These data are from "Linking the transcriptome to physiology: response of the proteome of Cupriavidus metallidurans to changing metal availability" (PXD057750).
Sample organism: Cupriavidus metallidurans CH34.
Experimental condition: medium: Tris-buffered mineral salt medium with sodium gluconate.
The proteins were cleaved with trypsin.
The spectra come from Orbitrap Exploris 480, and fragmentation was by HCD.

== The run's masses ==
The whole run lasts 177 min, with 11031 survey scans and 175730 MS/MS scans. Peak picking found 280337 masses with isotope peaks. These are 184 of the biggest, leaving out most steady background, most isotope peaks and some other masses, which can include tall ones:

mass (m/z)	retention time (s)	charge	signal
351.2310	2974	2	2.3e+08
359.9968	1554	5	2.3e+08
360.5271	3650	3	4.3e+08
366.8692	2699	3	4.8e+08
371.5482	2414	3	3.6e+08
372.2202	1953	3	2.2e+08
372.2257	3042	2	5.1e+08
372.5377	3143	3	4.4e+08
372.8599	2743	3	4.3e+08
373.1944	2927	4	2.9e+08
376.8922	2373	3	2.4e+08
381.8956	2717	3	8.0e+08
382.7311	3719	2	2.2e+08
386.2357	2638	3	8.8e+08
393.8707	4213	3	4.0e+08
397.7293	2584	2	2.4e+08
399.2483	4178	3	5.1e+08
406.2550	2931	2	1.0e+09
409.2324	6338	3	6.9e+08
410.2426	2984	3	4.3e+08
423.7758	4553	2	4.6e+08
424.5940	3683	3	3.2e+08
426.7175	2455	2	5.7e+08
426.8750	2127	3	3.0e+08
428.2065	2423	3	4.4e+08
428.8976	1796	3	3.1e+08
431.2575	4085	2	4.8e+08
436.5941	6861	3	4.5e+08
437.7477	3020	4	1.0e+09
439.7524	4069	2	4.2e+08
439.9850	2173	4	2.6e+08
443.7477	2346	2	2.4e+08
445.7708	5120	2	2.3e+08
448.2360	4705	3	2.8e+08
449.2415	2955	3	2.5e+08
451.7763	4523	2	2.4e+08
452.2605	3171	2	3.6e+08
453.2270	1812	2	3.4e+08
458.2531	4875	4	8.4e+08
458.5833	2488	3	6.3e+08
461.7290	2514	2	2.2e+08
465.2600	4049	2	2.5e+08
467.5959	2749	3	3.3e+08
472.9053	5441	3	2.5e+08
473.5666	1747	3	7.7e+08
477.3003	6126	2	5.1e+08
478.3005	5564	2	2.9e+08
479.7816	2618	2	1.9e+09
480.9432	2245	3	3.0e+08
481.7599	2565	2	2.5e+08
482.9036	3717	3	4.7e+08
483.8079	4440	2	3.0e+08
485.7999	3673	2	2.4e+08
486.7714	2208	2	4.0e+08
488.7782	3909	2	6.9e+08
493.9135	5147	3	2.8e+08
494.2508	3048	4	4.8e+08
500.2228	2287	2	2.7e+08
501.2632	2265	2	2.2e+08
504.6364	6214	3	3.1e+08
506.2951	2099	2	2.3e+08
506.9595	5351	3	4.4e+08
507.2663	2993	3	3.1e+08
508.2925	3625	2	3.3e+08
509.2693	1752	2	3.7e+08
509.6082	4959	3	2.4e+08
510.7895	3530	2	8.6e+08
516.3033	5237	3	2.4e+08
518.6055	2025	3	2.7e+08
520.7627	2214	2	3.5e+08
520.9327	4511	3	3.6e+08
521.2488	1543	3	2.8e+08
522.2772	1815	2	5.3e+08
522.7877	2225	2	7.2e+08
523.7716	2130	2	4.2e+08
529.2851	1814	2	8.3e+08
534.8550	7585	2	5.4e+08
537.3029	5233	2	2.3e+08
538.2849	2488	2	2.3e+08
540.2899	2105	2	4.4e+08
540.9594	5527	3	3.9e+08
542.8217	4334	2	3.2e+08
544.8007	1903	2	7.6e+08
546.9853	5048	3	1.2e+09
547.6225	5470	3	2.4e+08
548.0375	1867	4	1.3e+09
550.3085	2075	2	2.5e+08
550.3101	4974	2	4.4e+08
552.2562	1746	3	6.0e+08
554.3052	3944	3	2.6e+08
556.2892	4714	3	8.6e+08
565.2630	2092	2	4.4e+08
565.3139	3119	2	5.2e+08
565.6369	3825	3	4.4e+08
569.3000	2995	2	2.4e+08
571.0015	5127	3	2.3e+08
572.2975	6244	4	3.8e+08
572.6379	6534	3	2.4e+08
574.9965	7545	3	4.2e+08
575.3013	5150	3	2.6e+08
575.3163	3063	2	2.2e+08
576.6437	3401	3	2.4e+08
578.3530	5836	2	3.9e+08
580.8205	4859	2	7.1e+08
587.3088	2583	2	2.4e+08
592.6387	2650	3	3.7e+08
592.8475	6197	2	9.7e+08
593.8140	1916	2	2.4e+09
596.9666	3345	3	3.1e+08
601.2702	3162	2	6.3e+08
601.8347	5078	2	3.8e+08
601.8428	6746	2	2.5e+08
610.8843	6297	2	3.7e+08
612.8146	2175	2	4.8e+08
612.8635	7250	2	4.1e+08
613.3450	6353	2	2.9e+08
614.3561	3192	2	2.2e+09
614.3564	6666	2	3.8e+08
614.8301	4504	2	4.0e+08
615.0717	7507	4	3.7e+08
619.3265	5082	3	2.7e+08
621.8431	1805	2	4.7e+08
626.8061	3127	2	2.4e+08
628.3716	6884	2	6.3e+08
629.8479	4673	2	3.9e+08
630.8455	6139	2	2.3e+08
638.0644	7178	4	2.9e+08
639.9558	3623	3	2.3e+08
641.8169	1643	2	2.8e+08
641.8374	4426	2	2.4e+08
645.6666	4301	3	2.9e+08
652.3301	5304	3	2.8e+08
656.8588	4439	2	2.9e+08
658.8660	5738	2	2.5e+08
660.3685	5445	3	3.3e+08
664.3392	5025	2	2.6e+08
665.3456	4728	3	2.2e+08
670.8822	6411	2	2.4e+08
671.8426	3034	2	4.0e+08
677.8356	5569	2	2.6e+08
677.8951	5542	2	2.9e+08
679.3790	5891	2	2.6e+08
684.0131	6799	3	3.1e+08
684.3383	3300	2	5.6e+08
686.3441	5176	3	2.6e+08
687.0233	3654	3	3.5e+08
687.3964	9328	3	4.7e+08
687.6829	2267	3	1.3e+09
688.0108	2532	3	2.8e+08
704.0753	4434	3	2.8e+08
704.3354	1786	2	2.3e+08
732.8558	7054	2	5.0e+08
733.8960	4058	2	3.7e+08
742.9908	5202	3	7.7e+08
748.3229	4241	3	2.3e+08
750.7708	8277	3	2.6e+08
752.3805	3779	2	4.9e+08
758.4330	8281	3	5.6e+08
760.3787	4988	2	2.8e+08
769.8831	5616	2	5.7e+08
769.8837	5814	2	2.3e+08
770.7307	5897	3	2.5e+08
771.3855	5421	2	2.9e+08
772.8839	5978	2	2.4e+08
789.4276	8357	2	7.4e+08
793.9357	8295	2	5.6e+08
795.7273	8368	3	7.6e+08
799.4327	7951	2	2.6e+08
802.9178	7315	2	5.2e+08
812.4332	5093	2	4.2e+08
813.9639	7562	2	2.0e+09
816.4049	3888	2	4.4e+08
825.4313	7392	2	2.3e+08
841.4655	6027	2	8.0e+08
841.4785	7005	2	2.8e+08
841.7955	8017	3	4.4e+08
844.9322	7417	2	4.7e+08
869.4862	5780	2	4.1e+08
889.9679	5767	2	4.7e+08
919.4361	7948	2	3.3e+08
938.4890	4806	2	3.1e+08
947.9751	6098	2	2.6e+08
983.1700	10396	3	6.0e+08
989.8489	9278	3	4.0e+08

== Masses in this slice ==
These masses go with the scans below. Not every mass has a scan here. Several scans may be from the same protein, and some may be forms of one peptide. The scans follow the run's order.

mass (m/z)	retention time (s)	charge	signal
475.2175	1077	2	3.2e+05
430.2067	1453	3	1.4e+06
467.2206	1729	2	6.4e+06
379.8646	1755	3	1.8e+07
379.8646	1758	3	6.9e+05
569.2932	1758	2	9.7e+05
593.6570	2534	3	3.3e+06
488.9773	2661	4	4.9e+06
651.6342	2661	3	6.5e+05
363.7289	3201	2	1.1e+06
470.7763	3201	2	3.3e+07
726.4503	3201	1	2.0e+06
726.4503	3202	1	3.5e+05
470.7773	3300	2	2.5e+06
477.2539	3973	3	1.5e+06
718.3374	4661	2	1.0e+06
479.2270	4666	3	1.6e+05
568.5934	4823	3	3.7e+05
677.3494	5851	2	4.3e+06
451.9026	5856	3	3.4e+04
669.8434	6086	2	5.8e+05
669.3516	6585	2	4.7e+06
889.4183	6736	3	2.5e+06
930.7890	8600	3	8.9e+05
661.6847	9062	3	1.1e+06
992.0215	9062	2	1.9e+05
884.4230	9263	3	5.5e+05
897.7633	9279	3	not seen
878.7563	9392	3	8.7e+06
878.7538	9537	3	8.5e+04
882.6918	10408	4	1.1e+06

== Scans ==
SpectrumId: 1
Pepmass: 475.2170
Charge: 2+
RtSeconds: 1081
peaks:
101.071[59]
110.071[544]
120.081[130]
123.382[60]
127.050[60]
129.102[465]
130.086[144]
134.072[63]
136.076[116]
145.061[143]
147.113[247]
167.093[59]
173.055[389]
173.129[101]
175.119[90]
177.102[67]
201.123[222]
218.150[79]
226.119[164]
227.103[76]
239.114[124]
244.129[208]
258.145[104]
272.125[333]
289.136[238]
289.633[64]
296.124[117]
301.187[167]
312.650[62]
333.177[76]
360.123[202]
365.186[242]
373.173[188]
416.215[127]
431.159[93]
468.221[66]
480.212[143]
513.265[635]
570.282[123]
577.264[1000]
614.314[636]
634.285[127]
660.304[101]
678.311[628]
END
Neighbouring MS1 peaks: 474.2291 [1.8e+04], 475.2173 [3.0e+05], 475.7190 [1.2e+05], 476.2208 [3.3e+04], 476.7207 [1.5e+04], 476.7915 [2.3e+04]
Interpretation: DGVTPDM[+15.9949]AK
Certainty: 99%
From: NADP-dependent fused malic enzyme oxidoreductase phosphotransacetylase (maeB, Q1LQ12)
Explained peaks:
129.102: y1-H2O
130.086: y1-NH3
145.061: a2
147.113: y1
173.055: b2
201.123: y2-NH3
218.150: y2
244.129: a3
258.145: internal GVT
272.125: b3
289.136: y5²⁺
301.187: y3-CH4SO
360.123: internal PDM[+15.9949]
365.186: y3
373.173: b4
416.215: y4-CH4SO
431.159: internal PDM[+15.9949]A
480.212: y4
513.265: y5-CH4SO
577.264: y5
614.314: y6-CH4SO
660.304: y6-H2O
678.311: y6

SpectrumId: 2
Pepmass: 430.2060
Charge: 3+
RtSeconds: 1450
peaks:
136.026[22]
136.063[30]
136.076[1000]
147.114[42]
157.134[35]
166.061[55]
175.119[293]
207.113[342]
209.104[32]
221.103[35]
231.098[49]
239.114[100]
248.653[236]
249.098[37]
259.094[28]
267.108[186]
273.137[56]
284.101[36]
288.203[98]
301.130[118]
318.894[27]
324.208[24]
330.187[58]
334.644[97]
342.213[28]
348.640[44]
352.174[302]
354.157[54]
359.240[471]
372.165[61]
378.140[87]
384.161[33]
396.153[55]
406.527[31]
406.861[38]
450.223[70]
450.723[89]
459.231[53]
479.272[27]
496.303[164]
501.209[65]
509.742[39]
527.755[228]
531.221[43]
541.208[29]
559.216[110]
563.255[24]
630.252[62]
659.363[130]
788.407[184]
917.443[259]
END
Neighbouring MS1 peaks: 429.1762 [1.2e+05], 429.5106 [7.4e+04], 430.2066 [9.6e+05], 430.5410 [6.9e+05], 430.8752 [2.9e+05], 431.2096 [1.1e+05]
Interpretation: AYHEEYHALR
Certainty: 99%
From: NADP-dependent fused malic enzyme oxidoreductase phosphotransacetylase (maeB, Q1LQ12)
Explained peaks:
136.076: immonium Y
175.119: y1
207.113: a2
209.104: internal HA
231.098: internal EE-CO
239.114: internal HE-CO
248.653: y4²⁺
249.098: internal HE-H2O
259.094: internal EE
267.108: internal HE
273.137: internal YH-CO
288.203: y2
301.130: internal YH
330.187: y5²⁺
342.213: y3-NH3
352.174: y8³⁺
354.157: b3-H2O
359.240: y3
372.165: b3
378.140: internal HEE-H2O
396.153: internal HEE
406.527: y9³⁺
406.861: y9³⁺+i
450.223: y7-H2O²⁺
459.231: y7²⁺
479.272: y4-NH3
496.303: y4
501.209: b4
527.755: y8²⁺
559.216: internal YHEE
630.252: b5
659.363: y5
788.407: y6
917.443: y7

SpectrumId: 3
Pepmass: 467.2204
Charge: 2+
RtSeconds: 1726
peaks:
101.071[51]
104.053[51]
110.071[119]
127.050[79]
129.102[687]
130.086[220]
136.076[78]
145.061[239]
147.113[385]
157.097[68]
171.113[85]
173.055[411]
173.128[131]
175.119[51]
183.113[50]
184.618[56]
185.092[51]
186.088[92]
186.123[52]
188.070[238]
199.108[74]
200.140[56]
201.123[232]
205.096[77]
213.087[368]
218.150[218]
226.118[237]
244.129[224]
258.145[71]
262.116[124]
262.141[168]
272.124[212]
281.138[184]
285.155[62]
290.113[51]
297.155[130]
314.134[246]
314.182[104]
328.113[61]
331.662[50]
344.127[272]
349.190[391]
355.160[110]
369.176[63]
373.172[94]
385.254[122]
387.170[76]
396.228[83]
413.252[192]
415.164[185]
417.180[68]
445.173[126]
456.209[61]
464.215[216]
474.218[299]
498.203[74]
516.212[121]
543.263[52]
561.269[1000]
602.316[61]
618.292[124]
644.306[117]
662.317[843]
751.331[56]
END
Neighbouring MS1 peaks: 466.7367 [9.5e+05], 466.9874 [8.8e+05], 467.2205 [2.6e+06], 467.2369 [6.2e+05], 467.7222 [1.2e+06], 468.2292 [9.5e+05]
Compared with scan 1, the neutral mass is about 15.99 Da lighter. The peaks in common include scan 1's b2, b3, b4, y1 and y2. Shifted by that mass, divided by the ion's charge: that scan's y3 to 349.190, y4 to 464.215, y5 to 561.269, y5²⁺ to 281.138, y6 to 662.317.
Interpretation: DGVTPDMAK
Certainty: 99%
From: NADP-dependent fused malic enzyme oxidoreductase phosphotransacetylase (maeB, Q1LQ12)
Explained peaks:
104.053: immonium M
129.102: y1-H2O
130.086: y1-NH3
145.061: a2
147.113: y1
157.097: internal GV
171.113: internal TP-CO
173.055: b2
185.092: internal PD-CO
199.108: internal TP
200.140: y2-H2O
201.123: y2-NH3
213.087: internal PD
218.150: y2
244.129: a3
258.145: internal GVT
272.124: b3
281.138: y5²⁺
314.134: internal TPD
331.662: y6²⁺
344.127: internal PDM
349.190: y3
355.160: b4-H2O
373.172: b4
415.164: internal PDMA
445.173: internal TPDM
464.215: y4
543.263: y5-H2O
561.269: y5
644.306: y6-H2O
662.317: y6

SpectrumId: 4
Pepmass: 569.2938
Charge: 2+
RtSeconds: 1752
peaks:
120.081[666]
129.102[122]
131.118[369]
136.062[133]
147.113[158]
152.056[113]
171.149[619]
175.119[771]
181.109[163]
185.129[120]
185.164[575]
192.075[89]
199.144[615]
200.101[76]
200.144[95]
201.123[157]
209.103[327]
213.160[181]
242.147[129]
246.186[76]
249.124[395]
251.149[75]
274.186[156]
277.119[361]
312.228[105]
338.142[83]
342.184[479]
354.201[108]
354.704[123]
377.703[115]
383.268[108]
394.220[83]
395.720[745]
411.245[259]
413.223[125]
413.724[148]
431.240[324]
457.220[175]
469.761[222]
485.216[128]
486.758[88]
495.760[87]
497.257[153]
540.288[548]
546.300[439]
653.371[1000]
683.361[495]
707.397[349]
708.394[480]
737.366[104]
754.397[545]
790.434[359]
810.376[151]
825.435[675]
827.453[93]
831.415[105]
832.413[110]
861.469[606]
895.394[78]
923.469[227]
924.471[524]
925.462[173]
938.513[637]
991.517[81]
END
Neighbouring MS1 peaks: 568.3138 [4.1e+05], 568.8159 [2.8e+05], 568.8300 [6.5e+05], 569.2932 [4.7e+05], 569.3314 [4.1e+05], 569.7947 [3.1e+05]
Interpretation: FEAHLEHVR
Certainty: 99%
From: NADP-dependent fused malic enzyme oxidoreductase phosphotransacetylase (maeB, Q1LQ12)
Explained peaks:
120.081: immonium F
175.119: y1
249.124: a2
274.186: y2
277.119: b2
394.220: y3-NH3
395.720: y6²⁺
411.245: y3
431.240: y7²⁺
457.220: a4
485.216: b4
486.758: y8-H2O²⁺
495.760: y8²⁺
540.288: y4
653.371: y5
790.434: y6
861.469: y7

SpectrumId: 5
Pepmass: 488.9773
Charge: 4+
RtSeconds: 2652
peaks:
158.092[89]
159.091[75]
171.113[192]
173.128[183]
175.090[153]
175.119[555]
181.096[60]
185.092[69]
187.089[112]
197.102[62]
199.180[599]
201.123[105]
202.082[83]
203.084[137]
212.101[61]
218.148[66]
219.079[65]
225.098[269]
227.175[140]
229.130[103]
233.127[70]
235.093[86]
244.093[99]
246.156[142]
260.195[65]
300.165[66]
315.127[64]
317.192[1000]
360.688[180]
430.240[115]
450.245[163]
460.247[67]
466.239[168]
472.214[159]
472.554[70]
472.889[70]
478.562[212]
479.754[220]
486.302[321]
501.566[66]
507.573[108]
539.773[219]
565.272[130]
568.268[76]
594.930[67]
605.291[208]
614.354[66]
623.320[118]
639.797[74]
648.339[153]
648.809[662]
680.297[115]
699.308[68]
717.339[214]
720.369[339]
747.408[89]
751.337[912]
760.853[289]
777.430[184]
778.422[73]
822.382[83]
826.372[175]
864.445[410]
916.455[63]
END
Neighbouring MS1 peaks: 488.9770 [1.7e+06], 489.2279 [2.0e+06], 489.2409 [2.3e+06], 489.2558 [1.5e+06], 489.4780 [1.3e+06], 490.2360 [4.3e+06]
Interpretation: VAMMSHSMFGSSNRPSAR
Certainty: 99%
From: NADP-dependent fused malic enzyme oxidoreductase phosphotransacetylase (maeB, Q1LQ12)
Explained peaks:
158.092: y1-NH3
171.113: b2
175.119: y1
229.130: y2-NH3
246.156: y2
430.240: y4
466.239: y9²⁺
478.562: y13³⁺
507.573: y14³⁺
539.773: y10²⁺
594.930: y16³⁺
605.291: y11²⁺
639.797: y12-H2O²⁺
648.809: y12²⁺
717.339: y13²⁺
760.853: y14²⁺
826.372: y15²⁺

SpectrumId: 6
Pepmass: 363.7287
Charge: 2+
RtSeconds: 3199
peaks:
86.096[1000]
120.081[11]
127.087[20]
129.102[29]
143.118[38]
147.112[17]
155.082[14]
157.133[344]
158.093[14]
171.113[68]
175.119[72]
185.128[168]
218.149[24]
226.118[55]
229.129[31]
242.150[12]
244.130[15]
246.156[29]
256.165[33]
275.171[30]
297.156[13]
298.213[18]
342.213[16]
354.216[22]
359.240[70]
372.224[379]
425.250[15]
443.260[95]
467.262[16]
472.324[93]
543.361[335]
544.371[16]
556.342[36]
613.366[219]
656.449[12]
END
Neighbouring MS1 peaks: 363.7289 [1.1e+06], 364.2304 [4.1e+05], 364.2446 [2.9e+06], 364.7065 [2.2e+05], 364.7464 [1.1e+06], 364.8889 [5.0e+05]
Interpretation: IGLAPGAK
Certainty: 99%
From: NADP-dependent fused malic enzyme oxidoreductase phosphotransacetylase (maeB, Q1LQ12)
Explained peaks:
86.096: immonium L/I
127.087: internal PG-CO
129.102: y1-H2O
143.118: a2
147.112: y1
155.082: internal PG
157.133: internal LA-CO
171.113: b2
185.128: internal LA
218.149: y2
226.118: internal APG
242.150: internal GLA
275.171: y3
297.156: internal APGA
354.216: y4-H2O
372.224: y4
443.260: y5
556.342: y6
613.366: y7

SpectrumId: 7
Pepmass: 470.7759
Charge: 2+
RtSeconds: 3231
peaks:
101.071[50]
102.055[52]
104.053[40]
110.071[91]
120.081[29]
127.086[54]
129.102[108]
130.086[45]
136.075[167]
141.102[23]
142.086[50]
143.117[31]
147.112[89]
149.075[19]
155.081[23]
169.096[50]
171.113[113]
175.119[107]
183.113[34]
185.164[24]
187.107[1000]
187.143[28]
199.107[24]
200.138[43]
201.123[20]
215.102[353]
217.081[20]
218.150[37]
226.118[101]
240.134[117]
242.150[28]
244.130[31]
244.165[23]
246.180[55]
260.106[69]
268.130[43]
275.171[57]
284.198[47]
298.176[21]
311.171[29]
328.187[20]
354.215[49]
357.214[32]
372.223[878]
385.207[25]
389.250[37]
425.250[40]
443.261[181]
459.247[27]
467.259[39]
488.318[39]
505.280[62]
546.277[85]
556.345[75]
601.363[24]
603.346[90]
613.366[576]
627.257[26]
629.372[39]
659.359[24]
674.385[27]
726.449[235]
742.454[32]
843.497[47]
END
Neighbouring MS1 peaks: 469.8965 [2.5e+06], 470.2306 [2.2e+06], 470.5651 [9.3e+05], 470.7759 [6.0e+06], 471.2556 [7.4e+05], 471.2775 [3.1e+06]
Relative to scan 6, this peptide measures about 214.09 Da heavier. The two peak together, so the shorter may have broken off the longer in the ion source. The peaks in common include that scan's y1, y2, y3, y4, y5, y6 and y7. Shifted by that mass: that scan's b2 to 385.207 (b4 here).
Interpretation: DVIGLAPGAK
Certainty: 99%
From: NADP-dependent fused malic enzyme oxidoreductase phosphotransacetylase (maeB, Q1LQ12)
Explained peaks:
127.086: internal PG-CO
129.102: y1-H2O
130.086: y1-NH3
141.102: internal AP-CO
143.117: internal IG-CO
147.112: y1
155.081: internal PG
169.096: internal AP
171.113: internal IG
187.107: a2
200.138: y2-H2O
201.123: y2-NH3
215.102: b2
218.150: y2
226.118: internal APG
242.150: internal GLA
275.171: y3
284.198: internal IGL
328.187: b3
354.215: y4-H2O
357.214: a4
372.223: y4
385.207: b4
443.261: y5
556.345: y6
613.366: y7
726.449: y8

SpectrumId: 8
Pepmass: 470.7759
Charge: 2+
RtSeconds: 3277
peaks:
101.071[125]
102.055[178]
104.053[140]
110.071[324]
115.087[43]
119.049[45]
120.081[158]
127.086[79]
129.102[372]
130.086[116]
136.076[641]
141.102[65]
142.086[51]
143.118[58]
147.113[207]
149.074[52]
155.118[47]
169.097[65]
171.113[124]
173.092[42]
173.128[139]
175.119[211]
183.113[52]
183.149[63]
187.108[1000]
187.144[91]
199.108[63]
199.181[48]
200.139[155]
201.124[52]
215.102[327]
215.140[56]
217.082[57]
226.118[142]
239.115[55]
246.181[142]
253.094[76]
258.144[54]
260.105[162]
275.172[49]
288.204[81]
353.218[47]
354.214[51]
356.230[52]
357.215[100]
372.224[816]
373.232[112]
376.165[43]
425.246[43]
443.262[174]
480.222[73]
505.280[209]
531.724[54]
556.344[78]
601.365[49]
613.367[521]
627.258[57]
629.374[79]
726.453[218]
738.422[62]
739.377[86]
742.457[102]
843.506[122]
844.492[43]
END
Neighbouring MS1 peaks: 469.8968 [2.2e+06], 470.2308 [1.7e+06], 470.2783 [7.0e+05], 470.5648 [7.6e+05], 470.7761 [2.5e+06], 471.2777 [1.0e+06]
The same precursor as scan 7. Shared peaks include scan 7's b2, y1, y3, y4, y5, y6, y7 and y8.
Interpretation: DVIGLAPGAK
Certainty: 99%
From: NADP-dependent fused malic enzyme oxidoreductase phosphotransacetylase (maeB, Q1LQ12)
Explained peaks:
129.102: y1-H2O
130.086: y1-NH3
147.113: y1
187.108: a2
200.139: y2-H2O
201.124: y2-NH3
215.102: b2
226.118: internal APG
258.144: y3-NH3
275.172: y3
354.214: y4-H2O
372.224: y4
443.262: y5
556.344: y6
613.367: y7
726.453: y8

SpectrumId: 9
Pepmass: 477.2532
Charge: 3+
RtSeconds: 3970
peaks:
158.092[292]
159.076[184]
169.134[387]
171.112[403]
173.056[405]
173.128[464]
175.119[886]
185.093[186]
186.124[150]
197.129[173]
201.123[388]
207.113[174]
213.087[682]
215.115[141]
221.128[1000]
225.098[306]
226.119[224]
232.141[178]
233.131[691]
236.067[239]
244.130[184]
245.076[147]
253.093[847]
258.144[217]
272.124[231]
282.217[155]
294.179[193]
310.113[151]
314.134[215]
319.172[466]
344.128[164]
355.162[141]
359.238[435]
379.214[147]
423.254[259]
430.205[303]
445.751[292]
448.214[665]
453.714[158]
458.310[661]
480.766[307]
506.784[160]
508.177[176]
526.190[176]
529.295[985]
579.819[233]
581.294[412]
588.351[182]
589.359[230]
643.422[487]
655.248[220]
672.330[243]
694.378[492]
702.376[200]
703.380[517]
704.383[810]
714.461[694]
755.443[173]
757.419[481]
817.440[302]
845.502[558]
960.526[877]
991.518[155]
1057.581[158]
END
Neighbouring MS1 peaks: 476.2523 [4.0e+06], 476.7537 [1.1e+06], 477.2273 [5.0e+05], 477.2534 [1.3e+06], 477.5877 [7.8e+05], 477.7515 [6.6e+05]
Relative to scan 3, this peptide measures about 496.31 Da heavier. Recurring here: scan 3's b2 and b3. Shifted by that mass: that scan's y1 to 643.422 (y5 here), y2 to 714.461 (y6 here), y3 to 845.502 (y7 here), y4 to 960.526 (y8 here), y5 to 1057.581 (y9 here).
Interpretation: DGVTPDMAK[+57.0215]VALR
Certainty: 90%
From: NADP-dependent fused malic enzyme oxidoreductase phosphotransacetylase (maeB, Q1LQ12)
Explained peaks:
158.092: y1-NH3
173.056: b2
175.119: y1
244.130: a3
258.144: internal GVT
272.124: b3
314.134: internal TPD
344.128: internal PDM
355.162: b4-H2O
359.238: y3
423.254: y7²⁺
458.310: y4
480.766: y8²⁺
529.295: y9²⁺
579.819: y10²⁺
643.422: y5
714.461: y6
845.502: y7
960.526: y8
1057.581: y9

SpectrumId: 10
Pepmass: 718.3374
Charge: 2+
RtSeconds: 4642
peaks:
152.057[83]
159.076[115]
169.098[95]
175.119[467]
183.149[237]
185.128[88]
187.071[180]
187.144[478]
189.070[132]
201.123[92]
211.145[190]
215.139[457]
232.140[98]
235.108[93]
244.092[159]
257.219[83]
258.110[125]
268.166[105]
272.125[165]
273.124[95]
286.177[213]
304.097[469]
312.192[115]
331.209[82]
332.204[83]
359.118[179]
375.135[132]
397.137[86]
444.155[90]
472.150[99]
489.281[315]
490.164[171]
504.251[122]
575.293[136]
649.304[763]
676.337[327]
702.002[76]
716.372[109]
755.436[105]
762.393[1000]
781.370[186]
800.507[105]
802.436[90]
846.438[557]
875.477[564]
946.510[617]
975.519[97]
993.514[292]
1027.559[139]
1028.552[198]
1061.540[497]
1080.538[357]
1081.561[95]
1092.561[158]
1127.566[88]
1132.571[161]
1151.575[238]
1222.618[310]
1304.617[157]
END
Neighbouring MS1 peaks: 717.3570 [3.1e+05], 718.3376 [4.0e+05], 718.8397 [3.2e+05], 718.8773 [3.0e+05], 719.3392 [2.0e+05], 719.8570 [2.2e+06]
Interpretation: MGDADALLC[+57.0215]GTVGR
Certainty: 99%
From: NADP-dependent fused malic enzyme oxidoreductase phosphotransacetylase (maeB, Q1LQ12)
Explained peaks:
159.076: internal GT
175.119: y1
185.128: internal AL
187.071: internal DA
189.070: b2
201.123: internal TV
232.140: y2
244.092: internal GDA
258.110: internal ADA
304.097: b3
331.209: y3
359.118: internal GDAD
375.135: b4
472.150: b5-H2O
489.281: y5
490.164: b5
649.304: y6
762.393: y7
875.477: y8
946.510: y9
1061.540: y10
1132.571: y11
1304.617: y13

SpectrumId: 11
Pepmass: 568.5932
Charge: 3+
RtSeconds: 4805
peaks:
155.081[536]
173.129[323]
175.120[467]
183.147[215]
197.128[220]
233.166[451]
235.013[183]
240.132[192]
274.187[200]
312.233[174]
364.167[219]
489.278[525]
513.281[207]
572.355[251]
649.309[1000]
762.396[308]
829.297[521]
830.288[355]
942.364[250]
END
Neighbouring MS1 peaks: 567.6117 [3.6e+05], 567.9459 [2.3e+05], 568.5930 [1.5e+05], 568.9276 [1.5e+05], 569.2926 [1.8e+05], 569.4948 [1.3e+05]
Relative to scan 10, the neutral mass is about 268.10 Da heavier. Shared peaks include that scan's y1, y5, y6 and y7.
Interpretation: MHMGDADALLC[+57.0215]GTVGR
Certainty: 90%
From: NADP-dependent fused malic enzyme oxidoreductase phosphotransacetylase (maeB, Q1LQ12)
Explained peaks:
175.120: y1
489.278: y5
649.309: y6
762.396: y7
829.297: b8

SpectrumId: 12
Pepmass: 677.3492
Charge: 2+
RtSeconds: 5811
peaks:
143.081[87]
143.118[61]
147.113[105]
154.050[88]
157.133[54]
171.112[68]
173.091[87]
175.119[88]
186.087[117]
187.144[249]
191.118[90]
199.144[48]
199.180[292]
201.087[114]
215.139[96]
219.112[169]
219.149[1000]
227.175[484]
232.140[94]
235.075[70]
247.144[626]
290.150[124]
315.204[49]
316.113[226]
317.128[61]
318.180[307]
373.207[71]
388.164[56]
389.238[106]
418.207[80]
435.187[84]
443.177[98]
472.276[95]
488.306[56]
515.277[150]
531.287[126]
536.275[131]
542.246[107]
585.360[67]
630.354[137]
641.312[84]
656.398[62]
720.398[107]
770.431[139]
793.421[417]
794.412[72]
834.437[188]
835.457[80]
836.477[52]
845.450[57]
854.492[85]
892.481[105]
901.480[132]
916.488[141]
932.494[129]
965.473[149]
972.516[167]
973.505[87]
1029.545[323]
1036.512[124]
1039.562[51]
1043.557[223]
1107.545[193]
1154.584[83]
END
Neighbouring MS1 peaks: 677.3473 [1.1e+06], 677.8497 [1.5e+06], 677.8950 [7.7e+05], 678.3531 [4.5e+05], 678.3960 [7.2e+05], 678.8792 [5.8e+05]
Interpretation: VFAAMNALM[+15.9949]LEK
Certainty: 99%
From: NADP-dependent fused malic enzyme oxidoreductase phosphotransacetylase (maeB, Q1LQ12)
Explained peaks:
147.113: y1
219.149: a2
247.144: b2
290.150: internal FAA
317.128: internal AMN
318.180: b3
388.164: internal AAMN
389.238: y3
472.276: y4-CH4SO
536.275: y4
585.360: y5-CH4SO
656.398: y6-CH4SO
720.398: y6
834.437: y7
901.480: y8-CH4SO
972.516: y9-CH4SO
1036.512: y9
1043.557: y10-CH4SO
1107.545: y10
Looks chimeric with: AEDFVYVLGEGR [z=2] - y1 175.119, b2 201.087, y2 232.140, b3 316.113, y5 531.287, y6 630.354, y7 793.421, y8 892.481, y9 1039.562, y10 1154.584

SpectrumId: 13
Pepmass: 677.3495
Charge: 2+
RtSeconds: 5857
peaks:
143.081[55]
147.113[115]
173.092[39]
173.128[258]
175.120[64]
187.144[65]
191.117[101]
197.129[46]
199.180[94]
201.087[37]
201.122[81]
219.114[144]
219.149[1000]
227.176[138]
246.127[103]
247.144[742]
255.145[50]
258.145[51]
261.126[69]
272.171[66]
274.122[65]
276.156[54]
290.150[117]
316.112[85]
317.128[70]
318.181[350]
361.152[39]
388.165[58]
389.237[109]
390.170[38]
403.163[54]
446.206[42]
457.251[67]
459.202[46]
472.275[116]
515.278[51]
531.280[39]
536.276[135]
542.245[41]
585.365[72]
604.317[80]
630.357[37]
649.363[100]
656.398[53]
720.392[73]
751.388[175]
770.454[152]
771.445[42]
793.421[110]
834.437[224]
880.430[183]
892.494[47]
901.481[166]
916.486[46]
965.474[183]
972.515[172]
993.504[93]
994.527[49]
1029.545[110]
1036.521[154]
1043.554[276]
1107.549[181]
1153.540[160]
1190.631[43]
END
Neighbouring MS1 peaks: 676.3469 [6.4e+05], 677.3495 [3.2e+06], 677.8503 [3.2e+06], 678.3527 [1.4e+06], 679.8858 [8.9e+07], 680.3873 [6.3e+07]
Same precursor as scan 12. Recurring here: that scan's b3, y1, y3, y4, y6, y7, y9 and y10.
Interpretation: VFAAMNALM[+15.9949]LEK
Certainty: 99%
From: NADP-dependent fused malic enzyme oxidoreductase phosphotransacetylase (maeB, Q1LQ12)
Explained peaks:
143.081: internal AA
147.113: y1
191.117: internal FA-CO
219.114: internal FA
219.149: a2
247.144: b2
258.145: y2-H2O
261.126: internal LM[+15.9949]
274.122: internal AAM
276.156: y2
290.150: internal FAA
317.128: internal AMN
318.181: b3
388.165: internal AAMN
389.237: y3
390.170: internal M[+15.9949]LE
446.206: internal NALM[+15.9949]
472.275: y4-CH4SO
536.276: y4
585.365: y5-CH4SO
649.363: y5
656.398: y6-CH4SO
720.392: y6
834.437: y7
901.481: y8-CH4SO
965.474: b9
972.515: y9-CH4SO
1036.521: y9
1043.554: y10-CH4SO
1107.549: y10
1190.631: y11-CH4SO
Looks chimeric with: TVC[+57.0215]LEFFGQPR [z=2] - y1 175.120, b2 201.122, y2 272.171, b3 361.152, y4 457.251, y5 604.317, y6 751.388, y7 880.430, y9 1153.540

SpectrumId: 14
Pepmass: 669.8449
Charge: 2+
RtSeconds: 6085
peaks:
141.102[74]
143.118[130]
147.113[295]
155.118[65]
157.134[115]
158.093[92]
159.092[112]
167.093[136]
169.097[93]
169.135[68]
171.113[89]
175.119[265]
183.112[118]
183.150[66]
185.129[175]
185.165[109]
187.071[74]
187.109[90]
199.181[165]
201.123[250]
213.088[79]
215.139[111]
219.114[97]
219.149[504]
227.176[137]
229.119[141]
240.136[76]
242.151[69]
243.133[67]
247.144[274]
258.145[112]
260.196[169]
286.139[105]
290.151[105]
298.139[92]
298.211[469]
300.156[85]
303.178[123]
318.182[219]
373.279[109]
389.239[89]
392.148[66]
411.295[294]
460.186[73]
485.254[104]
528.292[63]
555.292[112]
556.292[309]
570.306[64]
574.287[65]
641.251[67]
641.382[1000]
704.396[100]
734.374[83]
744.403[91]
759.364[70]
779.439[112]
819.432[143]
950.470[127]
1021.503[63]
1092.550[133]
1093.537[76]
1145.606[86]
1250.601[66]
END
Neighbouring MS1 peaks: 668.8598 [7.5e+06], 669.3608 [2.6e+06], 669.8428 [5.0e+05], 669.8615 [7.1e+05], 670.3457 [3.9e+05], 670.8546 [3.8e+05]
Compared with scan 12, the neutral mass is about 15.01 Da lighter. Recurring here: scan 12's b2, b3, y1 and y3. Shifted by that mass: that scan's y7 to 819.432, y9 to 1021.503, y10 to 1092.550.
Interpretation: VFAAMN[+0.9840]ALMLEK
Certainty: 98%
From: NADP-dependent fused malic enzyme oxidoreductase phosphotransacetylase (maeB, Q1LQ12)
Explained peaks:
147.113: y1
219.149: a2
247.144: b2
258.145: y2-H2O
290.151: internal FAA
300.156: internal N[+0.9840]AL
318.182: b3
389.239: y3
704.396: y6
819.432: y7
950.470: y8
1021.503: y9
1092.550: y10

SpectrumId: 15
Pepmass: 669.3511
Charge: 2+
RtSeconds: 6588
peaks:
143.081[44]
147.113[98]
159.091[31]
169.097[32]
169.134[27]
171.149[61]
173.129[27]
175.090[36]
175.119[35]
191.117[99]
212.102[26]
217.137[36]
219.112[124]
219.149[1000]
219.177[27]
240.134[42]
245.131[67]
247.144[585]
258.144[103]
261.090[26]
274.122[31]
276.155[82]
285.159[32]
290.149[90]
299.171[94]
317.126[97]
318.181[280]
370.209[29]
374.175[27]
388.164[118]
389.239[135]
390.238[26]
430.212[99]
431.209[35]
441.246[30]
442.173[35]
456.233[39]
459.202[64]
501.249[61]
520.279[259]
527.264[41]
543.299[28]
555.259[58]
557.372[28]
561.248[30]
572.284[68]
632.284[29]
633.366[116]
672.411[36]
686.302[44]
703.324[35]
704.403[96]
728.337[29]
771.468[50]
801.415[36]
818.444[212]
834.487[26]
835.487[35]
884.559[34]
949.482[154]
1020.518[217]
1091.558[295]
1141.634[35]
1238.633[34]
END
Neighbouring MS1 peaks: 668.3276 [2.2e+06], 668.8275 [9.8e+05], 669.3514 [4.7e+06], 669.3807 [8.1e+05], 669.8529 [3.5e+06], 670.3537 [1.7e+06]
Compared with scan 14, this peptide measures about 0.99 Da lighter. Shared peaks include scan 14's b2, b3, y1, y3 and y6. Shifted by that mass: scan 14's y7 to 818.444, y9 to 1020.518, y10 to 1091.558.
Interpretation: VFAAMNALMLEK
Certainty: 99%
From: NADP-dependent fused malic enzyme oxidoreductase phosphotransacetylase (maeB, Q1LQ12)
Explained peaks:
143.081: internal AA
147.113: y1
191.117: internal FA-CO
217.137: internal LM-CO
219.112: internal FA
219.149: a2
245.131: internal LM
247.144: b2
258.144: y2-H2O
274.122: internal AAM
276.155: y2
290.149: internal FAA
299.171: internal NAL
317.126: internal AMN
318.181: b3
374.175: internal MLE
388.164: internal AAMN
389.239: y3
430.212: internal MNAL
520.279: y4
633.366: y5
704.403: y6
801.415: y7-NH3
818.444: y7
1020.518: y9
1091.558: y10
1238.633: y11

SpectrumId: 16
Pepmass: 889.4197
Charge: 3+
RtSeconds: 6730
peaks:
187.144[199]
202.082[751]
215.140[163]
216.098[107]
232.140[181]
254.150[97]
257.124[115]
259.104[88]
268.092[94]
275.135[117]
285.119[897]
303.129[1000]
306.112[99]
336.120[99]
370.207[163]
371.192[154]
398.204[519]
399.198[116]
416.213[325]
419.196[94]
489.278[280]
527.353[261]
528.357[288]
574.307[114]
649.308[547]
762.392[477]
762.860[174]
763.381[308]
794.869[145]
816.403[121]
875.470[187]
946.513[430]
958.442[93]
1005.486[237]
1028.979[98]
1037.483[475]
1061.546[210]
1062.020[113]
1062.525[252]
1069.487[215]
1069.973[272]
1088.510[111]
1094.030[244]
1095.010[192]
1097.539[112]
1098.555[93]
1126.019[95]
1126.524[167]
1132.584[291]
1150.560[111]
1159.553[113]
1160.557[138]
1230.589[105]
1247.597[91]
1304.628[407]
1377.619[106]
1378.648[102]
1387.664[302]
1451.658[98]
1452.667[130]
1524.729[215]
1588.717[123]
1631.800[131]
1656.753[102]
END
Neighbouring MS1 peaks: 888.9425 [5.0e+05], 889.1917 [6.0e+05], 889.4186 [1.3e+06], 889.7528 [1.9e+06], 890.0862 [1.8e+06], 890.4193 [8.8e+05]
Relative to scan 11, the neutral mass is about 962.48 Da heavier. Shared peaks include that scan's y5, y6 and y7.
Interpretation: SNTLIGTM[+15.9949]LMHM[+15.9949]GDADALLC[+57.0215]GTVGR
Certainty: 85%
Not ruled out: SNTLIGTMLM[+15.9949]HM[+15.9949]GDADALLC[+57.0215]GTVGR 10%
Too few site-determining ions to place the modification firmly.
From: NADP-dependent fused malic enzyme oxidoreductase phosphotransacetylase (maeB, Q1LQ12)
Explained peaks (first sequence):
187.144: internal TL-CO
202.082: b2
215.140: internal TL
216.098: internal NT
232.140: y2
275.135: a3
285.119: b3-H2O
303.129: b3
306.112: internal GTM[+15.9949]
371.192: internal ADAL
398.204: b4-H2O
416.213: b4
419.196: internal IGTM[+15.9949]
489.278: y5
649.308: y6
762.392: y7
762.860: y15-CH4SO²⁺
794.869: y15²⁺
875.470: y8
946.513: y9
1037.483: y20-CH4SO²⁺
1061.546: y10
1069.487: y20²⁺
1126.019: y21²⁺
1126.524: y21²⁺+i
1132.584: y11
1247.597: y12
1304.628: y13
1387.664: y14-CH4SO
1451.658: y14
1452.667: y14+i
1524.729: y15-CH4SO
1588.717: y15

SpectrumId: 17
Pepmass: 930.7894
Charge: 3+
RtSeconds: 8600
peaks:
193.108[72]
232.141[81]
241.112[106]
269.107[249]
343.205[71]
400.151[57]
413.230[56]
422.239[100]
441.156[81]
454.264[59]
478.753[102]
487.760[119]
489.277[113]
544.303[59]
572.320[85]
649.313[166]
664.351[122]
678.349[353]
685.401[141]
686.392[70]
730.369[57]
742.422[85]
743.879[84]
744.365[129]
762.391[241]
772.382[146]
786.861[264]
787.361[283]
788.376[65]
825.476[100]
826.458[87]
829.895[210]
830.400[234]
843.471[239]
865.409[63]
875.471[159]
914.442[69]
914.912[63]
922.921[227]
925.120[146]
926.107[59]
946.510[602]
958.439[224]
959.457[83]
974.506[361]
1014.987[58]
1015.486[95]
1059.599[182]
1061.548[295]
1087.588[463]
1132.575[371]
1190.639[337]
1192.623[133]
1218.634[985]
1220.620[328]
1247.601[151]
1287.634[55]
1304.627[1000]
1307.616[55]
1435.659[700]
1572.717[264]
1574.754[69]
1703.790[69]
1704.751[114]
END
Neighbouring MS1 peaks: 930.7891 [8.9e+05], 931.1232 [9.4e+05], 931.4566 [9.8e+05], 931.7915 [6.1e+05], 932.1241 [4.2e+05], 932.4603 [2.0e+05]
Compared with scan 11, the neutral mass is about 1086.59 Da heavier. The peaks in common include that scan's y5, y6 and y7.
Interpretation: RSNTLIGTMLMHMGDADALLC[+57.0215]GTVGR
Certainty: 99%
From: NADP-dependent fused malic enzyme oxidoreductase phosphotransacetylase (maeB, Q1LQ12)
Explained peaks:
232.141: y2
241.112: internal MH-CO
269.107: internal MH
343.205: b6²⁺
400.151: internal MHM
413.230: b8-H2O²⁺
422.239: b8²⁺
441.156: internal HMGD
478.753: b9-H2O²⁺
487.760: b9²⁺
489.277: y5
544.303: b10²⁺
572.320: b5
649.313: y6
678.349: b12²⁺
685.401: b6
742.422: b7
743.879: b13²⁺
762.391: y7
772.382: b14²⁺
786.861: y15²⁺
787.361: y15²⁺+i
826.458: b8-NH3
829.895: b15²⁺
830.400: b15²⁺+i
843.471: b8
865.409: b16²⁺
875.471: y8
922.921: b17²⁺
925.120: precursor-NH3³⁺
946.510: y9
958.439: b18²⁺
974.506: b9
1014.987: b19²⁺
1015.486: b19²⁺+i
1059.599: a10
1061.548: y10
1087.588: b10
1132.575: y11
1190.639: a11
1218.634: b11
1247.601: y12
1304.627: y13
1435.659: y14
1572.717: y15
1703.790: y16

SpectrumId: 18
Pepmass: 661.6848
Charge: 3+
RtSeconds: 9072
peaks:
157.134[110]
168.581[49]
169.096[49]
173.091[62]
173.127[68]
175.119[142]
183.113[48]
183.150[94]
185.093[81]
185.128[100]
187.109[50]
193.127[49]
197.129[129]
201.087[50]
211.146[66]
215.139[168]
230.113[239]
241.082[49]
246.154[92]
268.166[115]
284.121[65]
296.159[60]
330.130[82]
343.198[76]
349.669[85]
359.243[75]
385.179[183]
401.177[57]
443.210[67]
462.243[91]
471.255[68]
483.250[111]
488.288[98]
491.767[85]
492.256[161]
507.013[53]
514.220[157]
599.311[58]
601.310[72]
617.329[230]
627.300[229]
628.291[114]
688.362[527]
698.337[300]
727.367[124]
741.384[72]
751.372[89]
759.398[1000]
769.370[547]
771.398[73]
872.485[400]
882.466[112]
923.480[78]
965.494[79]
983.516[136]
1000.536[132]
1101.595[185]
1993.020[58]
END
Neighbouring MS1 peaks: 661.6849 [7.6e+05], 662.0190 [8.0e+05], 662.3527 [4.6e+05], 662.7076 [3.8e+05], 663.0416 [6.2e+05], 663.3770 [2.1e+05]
Interpretation: PSAEELAAITQLAAEEIAR
Certainty: 99%
From: NADP-dependent fused malic enzyme oxidoreductase phosphotransacetylase (maeB, Q1LQ12)
Explained peaks:
157.134: internal LA-CO
173.091: internal AE-CO
175.119: y1
185.093: b2
185.128: internal LA
197.129: internal IT-H2O
201.087: internal AE
215.139: internal IT
230.113: internal TQ
246.154: y2
330.130: internal AEE
343.198: internal ITQ
359.243: y3
385.179: b4
471.255: y4-NH3
488.288: y4
491.767: y9-H2O²⁺
492.256: y9-NH3²⁺
514.220: b5
599.311: y5-H2O
617.329: y5
627.300: b6
688.362: y6
698.337: b7
741.384: y7-H2O
751.372: b8-H2O
759.398: y7
769.370: b8
872.485: y8
882.466: b9
965.494: b10-H2O
983.516: b10
1000.536: y9
1101.595: y10

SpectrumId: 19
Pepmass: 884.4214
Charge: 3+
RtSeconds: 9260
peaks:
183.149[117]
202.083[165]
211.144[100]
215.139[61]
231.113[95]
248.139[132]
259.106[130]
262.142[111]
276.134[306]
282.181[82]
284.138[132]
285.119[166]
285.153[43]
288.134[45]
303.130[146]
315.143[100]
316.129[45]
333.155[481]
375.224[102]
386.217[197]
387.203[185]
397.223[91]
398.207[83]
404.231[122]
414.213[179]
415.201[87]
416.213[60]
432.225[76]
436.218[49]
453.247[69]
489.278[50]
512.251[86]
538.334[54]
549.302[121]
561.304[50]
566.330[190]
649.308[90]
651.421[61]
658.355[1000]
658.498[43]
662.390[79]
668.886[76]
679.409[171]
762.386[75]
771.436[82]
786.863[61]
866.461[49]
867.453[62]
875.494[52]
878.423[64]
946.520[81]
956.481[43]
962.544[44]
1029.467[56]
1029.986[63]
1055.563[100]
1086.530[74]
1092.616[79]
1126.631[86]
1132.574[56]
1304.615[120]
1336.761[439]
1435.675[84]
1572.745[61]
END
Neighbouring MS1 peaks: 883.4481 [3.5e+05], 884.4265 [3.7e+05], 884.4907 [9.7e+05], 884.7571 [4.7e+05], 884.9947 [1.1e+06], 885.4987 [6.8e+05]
Interpretation: SNTLIGTM[+15.9949]LMHMGDADALLC[+57.0215]GTVGR with an M+1 precursor
Certainty: 60%
Not ruled out: SNTLIGTMLM[+15.9949]HMGDADALLC[+57.0215]GTVGR with an M+1 precursor 40%
Too few site-determining ions to place the modification firmly.
From: NADP-dependent fused malic enzyme oxidoreductase phosphotransacetylase (maeB, Q1LQ12)
Explained peaks (first sequence):
202.083: b2
285.119: b3-H2O
303.130: b3
398.207: b4-H2O
416.213: b4
489.278: y5
649.308: y6
762.386: y7
786.863: y15²⁺
875.494: y8
878.423: precursor-NH3³⁺
946.520: y9
1132.574: y11
1304.615: y13
1435.675: y14
1572.745: y15

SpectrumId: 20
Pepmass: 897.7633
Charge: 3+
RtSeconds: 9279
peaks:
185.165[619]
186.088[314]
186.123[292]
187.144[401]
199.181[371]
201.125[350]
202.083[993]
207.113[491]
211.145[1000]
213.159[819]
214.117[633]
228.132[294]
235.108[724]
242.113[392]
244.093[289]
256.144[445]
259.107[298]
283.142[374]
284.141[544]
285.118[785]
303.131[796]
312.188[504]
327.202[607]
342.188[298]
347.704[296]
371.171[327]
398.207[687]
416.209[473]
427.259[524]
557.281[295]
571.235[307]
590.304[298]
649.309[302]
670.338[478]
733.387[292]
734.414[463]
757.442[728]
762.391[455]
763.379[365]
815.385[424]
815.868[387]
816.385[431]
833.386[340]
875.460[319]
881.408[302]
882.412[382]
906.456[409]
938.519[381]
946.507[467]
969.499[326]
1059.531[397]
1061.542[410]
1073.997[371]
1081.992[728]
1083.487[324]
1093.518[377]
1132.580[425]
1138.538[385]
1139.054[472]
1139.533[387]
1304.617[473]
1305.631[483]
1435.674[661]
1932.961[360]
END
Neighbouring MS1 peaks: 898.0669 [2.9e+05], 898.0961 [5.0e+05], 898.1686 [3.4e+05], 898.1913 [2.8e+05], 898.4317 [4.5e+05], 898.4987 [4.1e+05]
Against scan 16, this peptide measures about 25.03 Da heavier. Recurring here: that scan's b4, y6, y7, y8, y9, y10, y11 and y13. Moved by the same mass, divided by the ion's charge: scan 16's y20²⁺ to 1081.992, y21²⁺ to 1138.538.
Interpretation: SNTLIGTMLMH[+57.0215]MGDADALLC[+57.0215]GTVGR
Certainty: 65%
From: NADP-dependent fused malic enzyme oxidoreductase phosphotransacetylase (maeB, Q1LQ12), if the peptide is right
Explained peaks:
202.083: b2
244.093: internal GDA
285.118: b3-H2O
303.131: b3
398.207: b4-H2O
416.209: b4
649.309: y6
670.338: b7-NH3
762.391: y7
815.385: y15²⁺
815.868: b15²⁺
875.460: y8
946.507: y9
1061.542: y10
1081.992: y20²⁺
1132.580: y11
1138.538: y21²⁺
1304.617: y13
1305.631: y13+i
1435.674: y14

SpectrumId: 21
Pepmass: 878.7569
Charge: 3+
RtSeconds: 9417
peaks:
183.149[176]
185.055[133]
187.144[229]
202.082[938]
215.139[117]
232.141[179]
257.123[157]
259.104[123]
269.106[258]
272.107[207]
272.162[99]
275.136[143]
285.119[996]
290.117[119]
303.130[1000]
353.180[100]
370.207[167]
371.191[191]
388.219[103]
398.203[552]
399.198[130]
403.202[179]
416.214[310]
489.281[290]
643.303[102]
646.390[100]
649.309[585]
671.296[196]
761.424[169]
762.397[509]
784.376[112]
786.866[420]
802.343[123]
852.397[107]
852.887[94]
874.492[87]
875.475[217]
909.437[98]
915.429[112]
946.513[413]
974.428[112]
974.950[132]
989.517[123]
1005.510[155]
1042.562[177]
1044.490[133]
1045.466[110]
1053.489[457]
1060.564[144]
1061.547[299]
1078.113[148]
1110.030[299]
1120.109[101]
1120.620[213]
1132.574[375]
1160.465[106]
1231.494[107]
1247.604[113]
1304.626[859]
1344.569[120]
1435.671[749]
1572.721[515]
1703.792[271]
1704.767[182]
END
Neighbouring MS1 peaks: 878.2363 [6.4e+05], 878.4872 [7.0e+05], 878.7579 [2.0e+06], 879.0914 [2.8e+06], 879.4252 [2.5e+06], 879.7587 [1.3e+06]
Relative to scan 16, this peptide measures about 31.99 Da lighter. Recurring here: that scan's y6, y7, y8, y9, y10, y11, y12 and y13. Shifted by that mass, divided by the ion's charge: scan 16's y20²⁺ to 1053.489, y21²⁺ to 1110.030.
Interpretation: SNTLIGTMLMHMGDADALLC[+57.0215]GTVGR
Certainty: 99%
From: NADP-dependent fused malic enzyme oxidoreductase phosphotransacetylase (maeB, Q1LQ12)
Explained peaks:
185.055: b2-NH3
187.144: internal TL-CO
202.082: b2
215.139: internal TL
232.141: y2
269.106: internal MH
272.107: internal GTM-H2O
272.162: internal IGT
275.136: a3
285.119: b3-H2O
290.117: internal GTM
303.130: b3
371.191: internal ADAL
388.219: a4
398.203: b4-H2O
403.202: internal IGTM
416.214: b4
489.281: y5
649.309: y6
762.397: y7
786.866: y15²⁺
852.397: y16²⁺
875.475: y8
946.513: y9
1044.490: y20-H2O²⁺
1053.489: y20²⁺
1061.547: y10
1110.030: y21²⁺
1132.574: y11
1247.604: y12
1304.626: y13
1435.671: y14
1572.721: y15
1703.792: y16

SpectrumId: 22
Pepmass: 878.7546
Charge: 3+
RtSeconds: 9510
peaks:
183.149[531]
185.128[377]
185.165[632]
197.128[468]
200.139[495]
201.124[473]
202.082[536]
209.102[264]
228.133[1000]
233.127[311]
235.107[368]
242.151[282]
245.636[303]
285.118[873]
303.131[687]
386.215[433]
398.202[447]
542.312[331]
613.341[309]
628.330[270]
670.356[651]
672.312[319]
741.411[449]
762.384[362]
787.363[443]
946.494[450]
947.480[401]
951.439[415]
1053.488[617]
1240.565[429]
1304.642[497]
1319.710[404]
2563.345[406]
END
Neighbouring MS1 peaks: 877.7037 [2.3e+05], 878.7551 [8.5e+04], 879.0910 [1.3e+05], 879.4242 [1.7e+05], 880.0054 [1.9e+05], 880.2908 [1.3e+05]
Same precursor as scan 21, but 2 min later. Shared peaks include that scan's b2, b3, y7, y13 and y20²⁺.
Interpretation: SNTLIGTMLMHMGDADALLC[+57.0215]GTVGR
Certainty: 90%
From: NADP-dependent fused malic enzyme oxidoreductase phosphotransacetylase (maeB, Q1LQ12)
Explained peaks:
202.082: b2
285.118: b3-H2O
303.131: b3
398.202: b4-H2O
762.384: y7
787.363: b15²⁺
1053.488: y20²⁺
1304.642: y13

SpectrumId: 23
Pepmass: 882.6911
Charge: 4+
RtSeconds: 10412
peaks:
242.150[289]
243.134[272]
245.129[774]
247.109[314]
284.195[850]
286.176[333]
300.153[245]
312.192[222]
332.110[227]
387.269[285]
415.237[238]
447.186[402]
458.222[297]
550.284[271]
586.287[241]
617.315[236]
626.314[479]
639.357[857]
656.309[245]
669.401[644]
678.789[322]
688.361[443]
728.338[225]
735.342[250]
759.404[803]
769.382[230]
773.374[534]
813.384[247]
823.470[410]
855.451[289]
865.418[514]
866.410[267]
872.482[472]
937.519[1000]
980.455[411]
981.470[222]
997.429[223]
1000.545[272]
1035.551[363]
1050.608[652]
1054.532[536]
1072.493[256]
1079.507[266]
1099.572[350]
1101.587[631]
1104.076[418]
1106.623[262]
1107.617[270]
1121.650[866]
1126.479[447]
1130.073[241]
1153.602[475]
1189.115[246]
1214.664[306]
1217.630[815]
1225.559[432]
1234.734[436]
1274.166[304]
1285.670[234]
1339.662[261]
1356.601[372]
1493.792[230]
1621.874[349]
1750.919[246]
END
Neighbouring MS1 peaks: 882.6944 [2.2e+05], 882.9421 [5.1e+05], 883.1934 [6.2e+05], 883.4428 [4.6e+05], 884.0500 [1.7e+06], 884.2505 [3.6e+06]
Compared with scan 18, the neutral mass is about 1544.70 Da heavier. Recurring here: scan 18's y5, y6, y7, y8, y9 and y10.
Interpretation: YTLFITDTFVNDDPSAEELAAITQLAAEEIAR
Certainty: 60%
From: NADP-dependent fused malic enzyme oxidoreductase phosphotransacetylase (maeB, Q1LQ12), if the peptide is right
Explained peaks:
247.109: b2-H2O
617.315: y5
688.361: y6
759.404: y7
855.451: y8-NH3
872.482: y8
1000.545: y9
1101.587: y10
1214.664: y11

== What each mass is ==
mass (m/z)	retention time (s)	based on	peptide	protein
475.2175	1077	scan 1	DGVTPDM[+15.9949]AK	maeB
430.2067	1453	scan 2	AYHEEYHALR	maeB
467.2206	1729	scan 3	DGVTPDMAK	maeB
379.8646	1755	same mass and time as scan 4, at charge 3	FEAHLEHVR	maeB
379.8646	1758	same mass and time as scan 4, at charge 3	FEAHLEHVR	maeB
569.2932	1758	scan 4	FEAHLEHVR	maeB
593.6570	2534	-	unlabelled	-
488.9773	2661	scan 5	VAMMSHSMFGSSNRPSAR	maeB
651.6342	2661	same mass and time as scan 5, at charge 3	VAMMSHSMFGSSNRPSAR	maeB
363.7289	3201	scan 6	IGLAPGAK	maeB
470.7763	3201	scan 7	DVIGLAPGAK	maeB
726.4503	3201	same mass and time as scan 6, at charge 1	IGLAPGAK	maeB
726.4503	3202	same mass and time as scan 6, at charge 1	IGLAPGAK	maeB
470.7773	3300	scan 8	DVIGLAPGAK	maeB
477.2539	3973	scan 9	DGVTPDMAK[+57.0215]VALR	maeB
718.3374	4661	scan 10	MGDADALLC[+57.0215]GTVGR	maeB
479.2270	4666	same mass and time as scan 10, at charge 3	MGDADALLC[+57.0215]GTVGR	maeB
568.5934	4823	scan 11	MHMGDADALLC[+57.0215]GTVGR	maeB
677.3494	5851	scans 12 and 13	VFAAMNALM[+15.9949]LEK	maeB
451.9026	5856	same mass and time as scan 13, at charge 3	VFAAMNALM[+15.9949]LEK	maeB
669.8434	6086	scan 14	VFAAMN[+0.9840]ALMLEK	maeB
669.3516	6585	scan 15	VFAAMNALMLEK	maeB
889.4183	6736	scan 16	SNTLIGTM[+15.9949]LMHM[+15.9949]GDADALLC[+57.0215]GTVGR (site uncertain)	maeB
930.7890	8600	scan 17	RSNTLIGTMLMHMGDADALLC[+57.0215]GTVGR	maeB
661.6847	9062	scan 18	PSAEELAAITQLAAEEIAR	maeB
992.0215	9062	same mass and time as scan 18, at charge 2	PSAEELAAITQLAAEEIAR	maeB
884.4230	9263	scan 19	SNTLIGTM[+15.9949]LMHMGDADALLC[+57.0215]GTVGR with an M+1 precursor (site uncertain)	maeB
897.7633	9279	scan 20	SNTLIGTMLMH[+57.0215]MGDADALLC[+57.0215]GTVGR (uncertain)	maeB, if the peptide is right
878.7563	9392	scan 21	SNTLIGTMLMHMGDADALLC[+57.0215]GTVGR	maeB
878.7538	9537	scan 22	SNTLIGTMLMHMGDADALLC[+57.0215]GTVGR	maeB
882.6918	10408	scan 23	YTLFITDTFVNDDPSAEELAAITQLAAEEIAR (uncertain)	maeB, if the peptide is right

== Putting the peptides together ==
- Scans 1, 2, 3, 4, 5, 6, 7, 8, 9, 10, 11, 12, 13, 14, 15, 16, 17, 18, 19, 21 and 22: 13 peptides of NADP-dependent fused malic enzyme oxidoreductase phosphotransacetylase (maeB, Q1LQ12). These scans cover residues 524-533, 536-605, 619-637 and 644-661 of its 773 residues. Scans 20 and 23 may belong here too.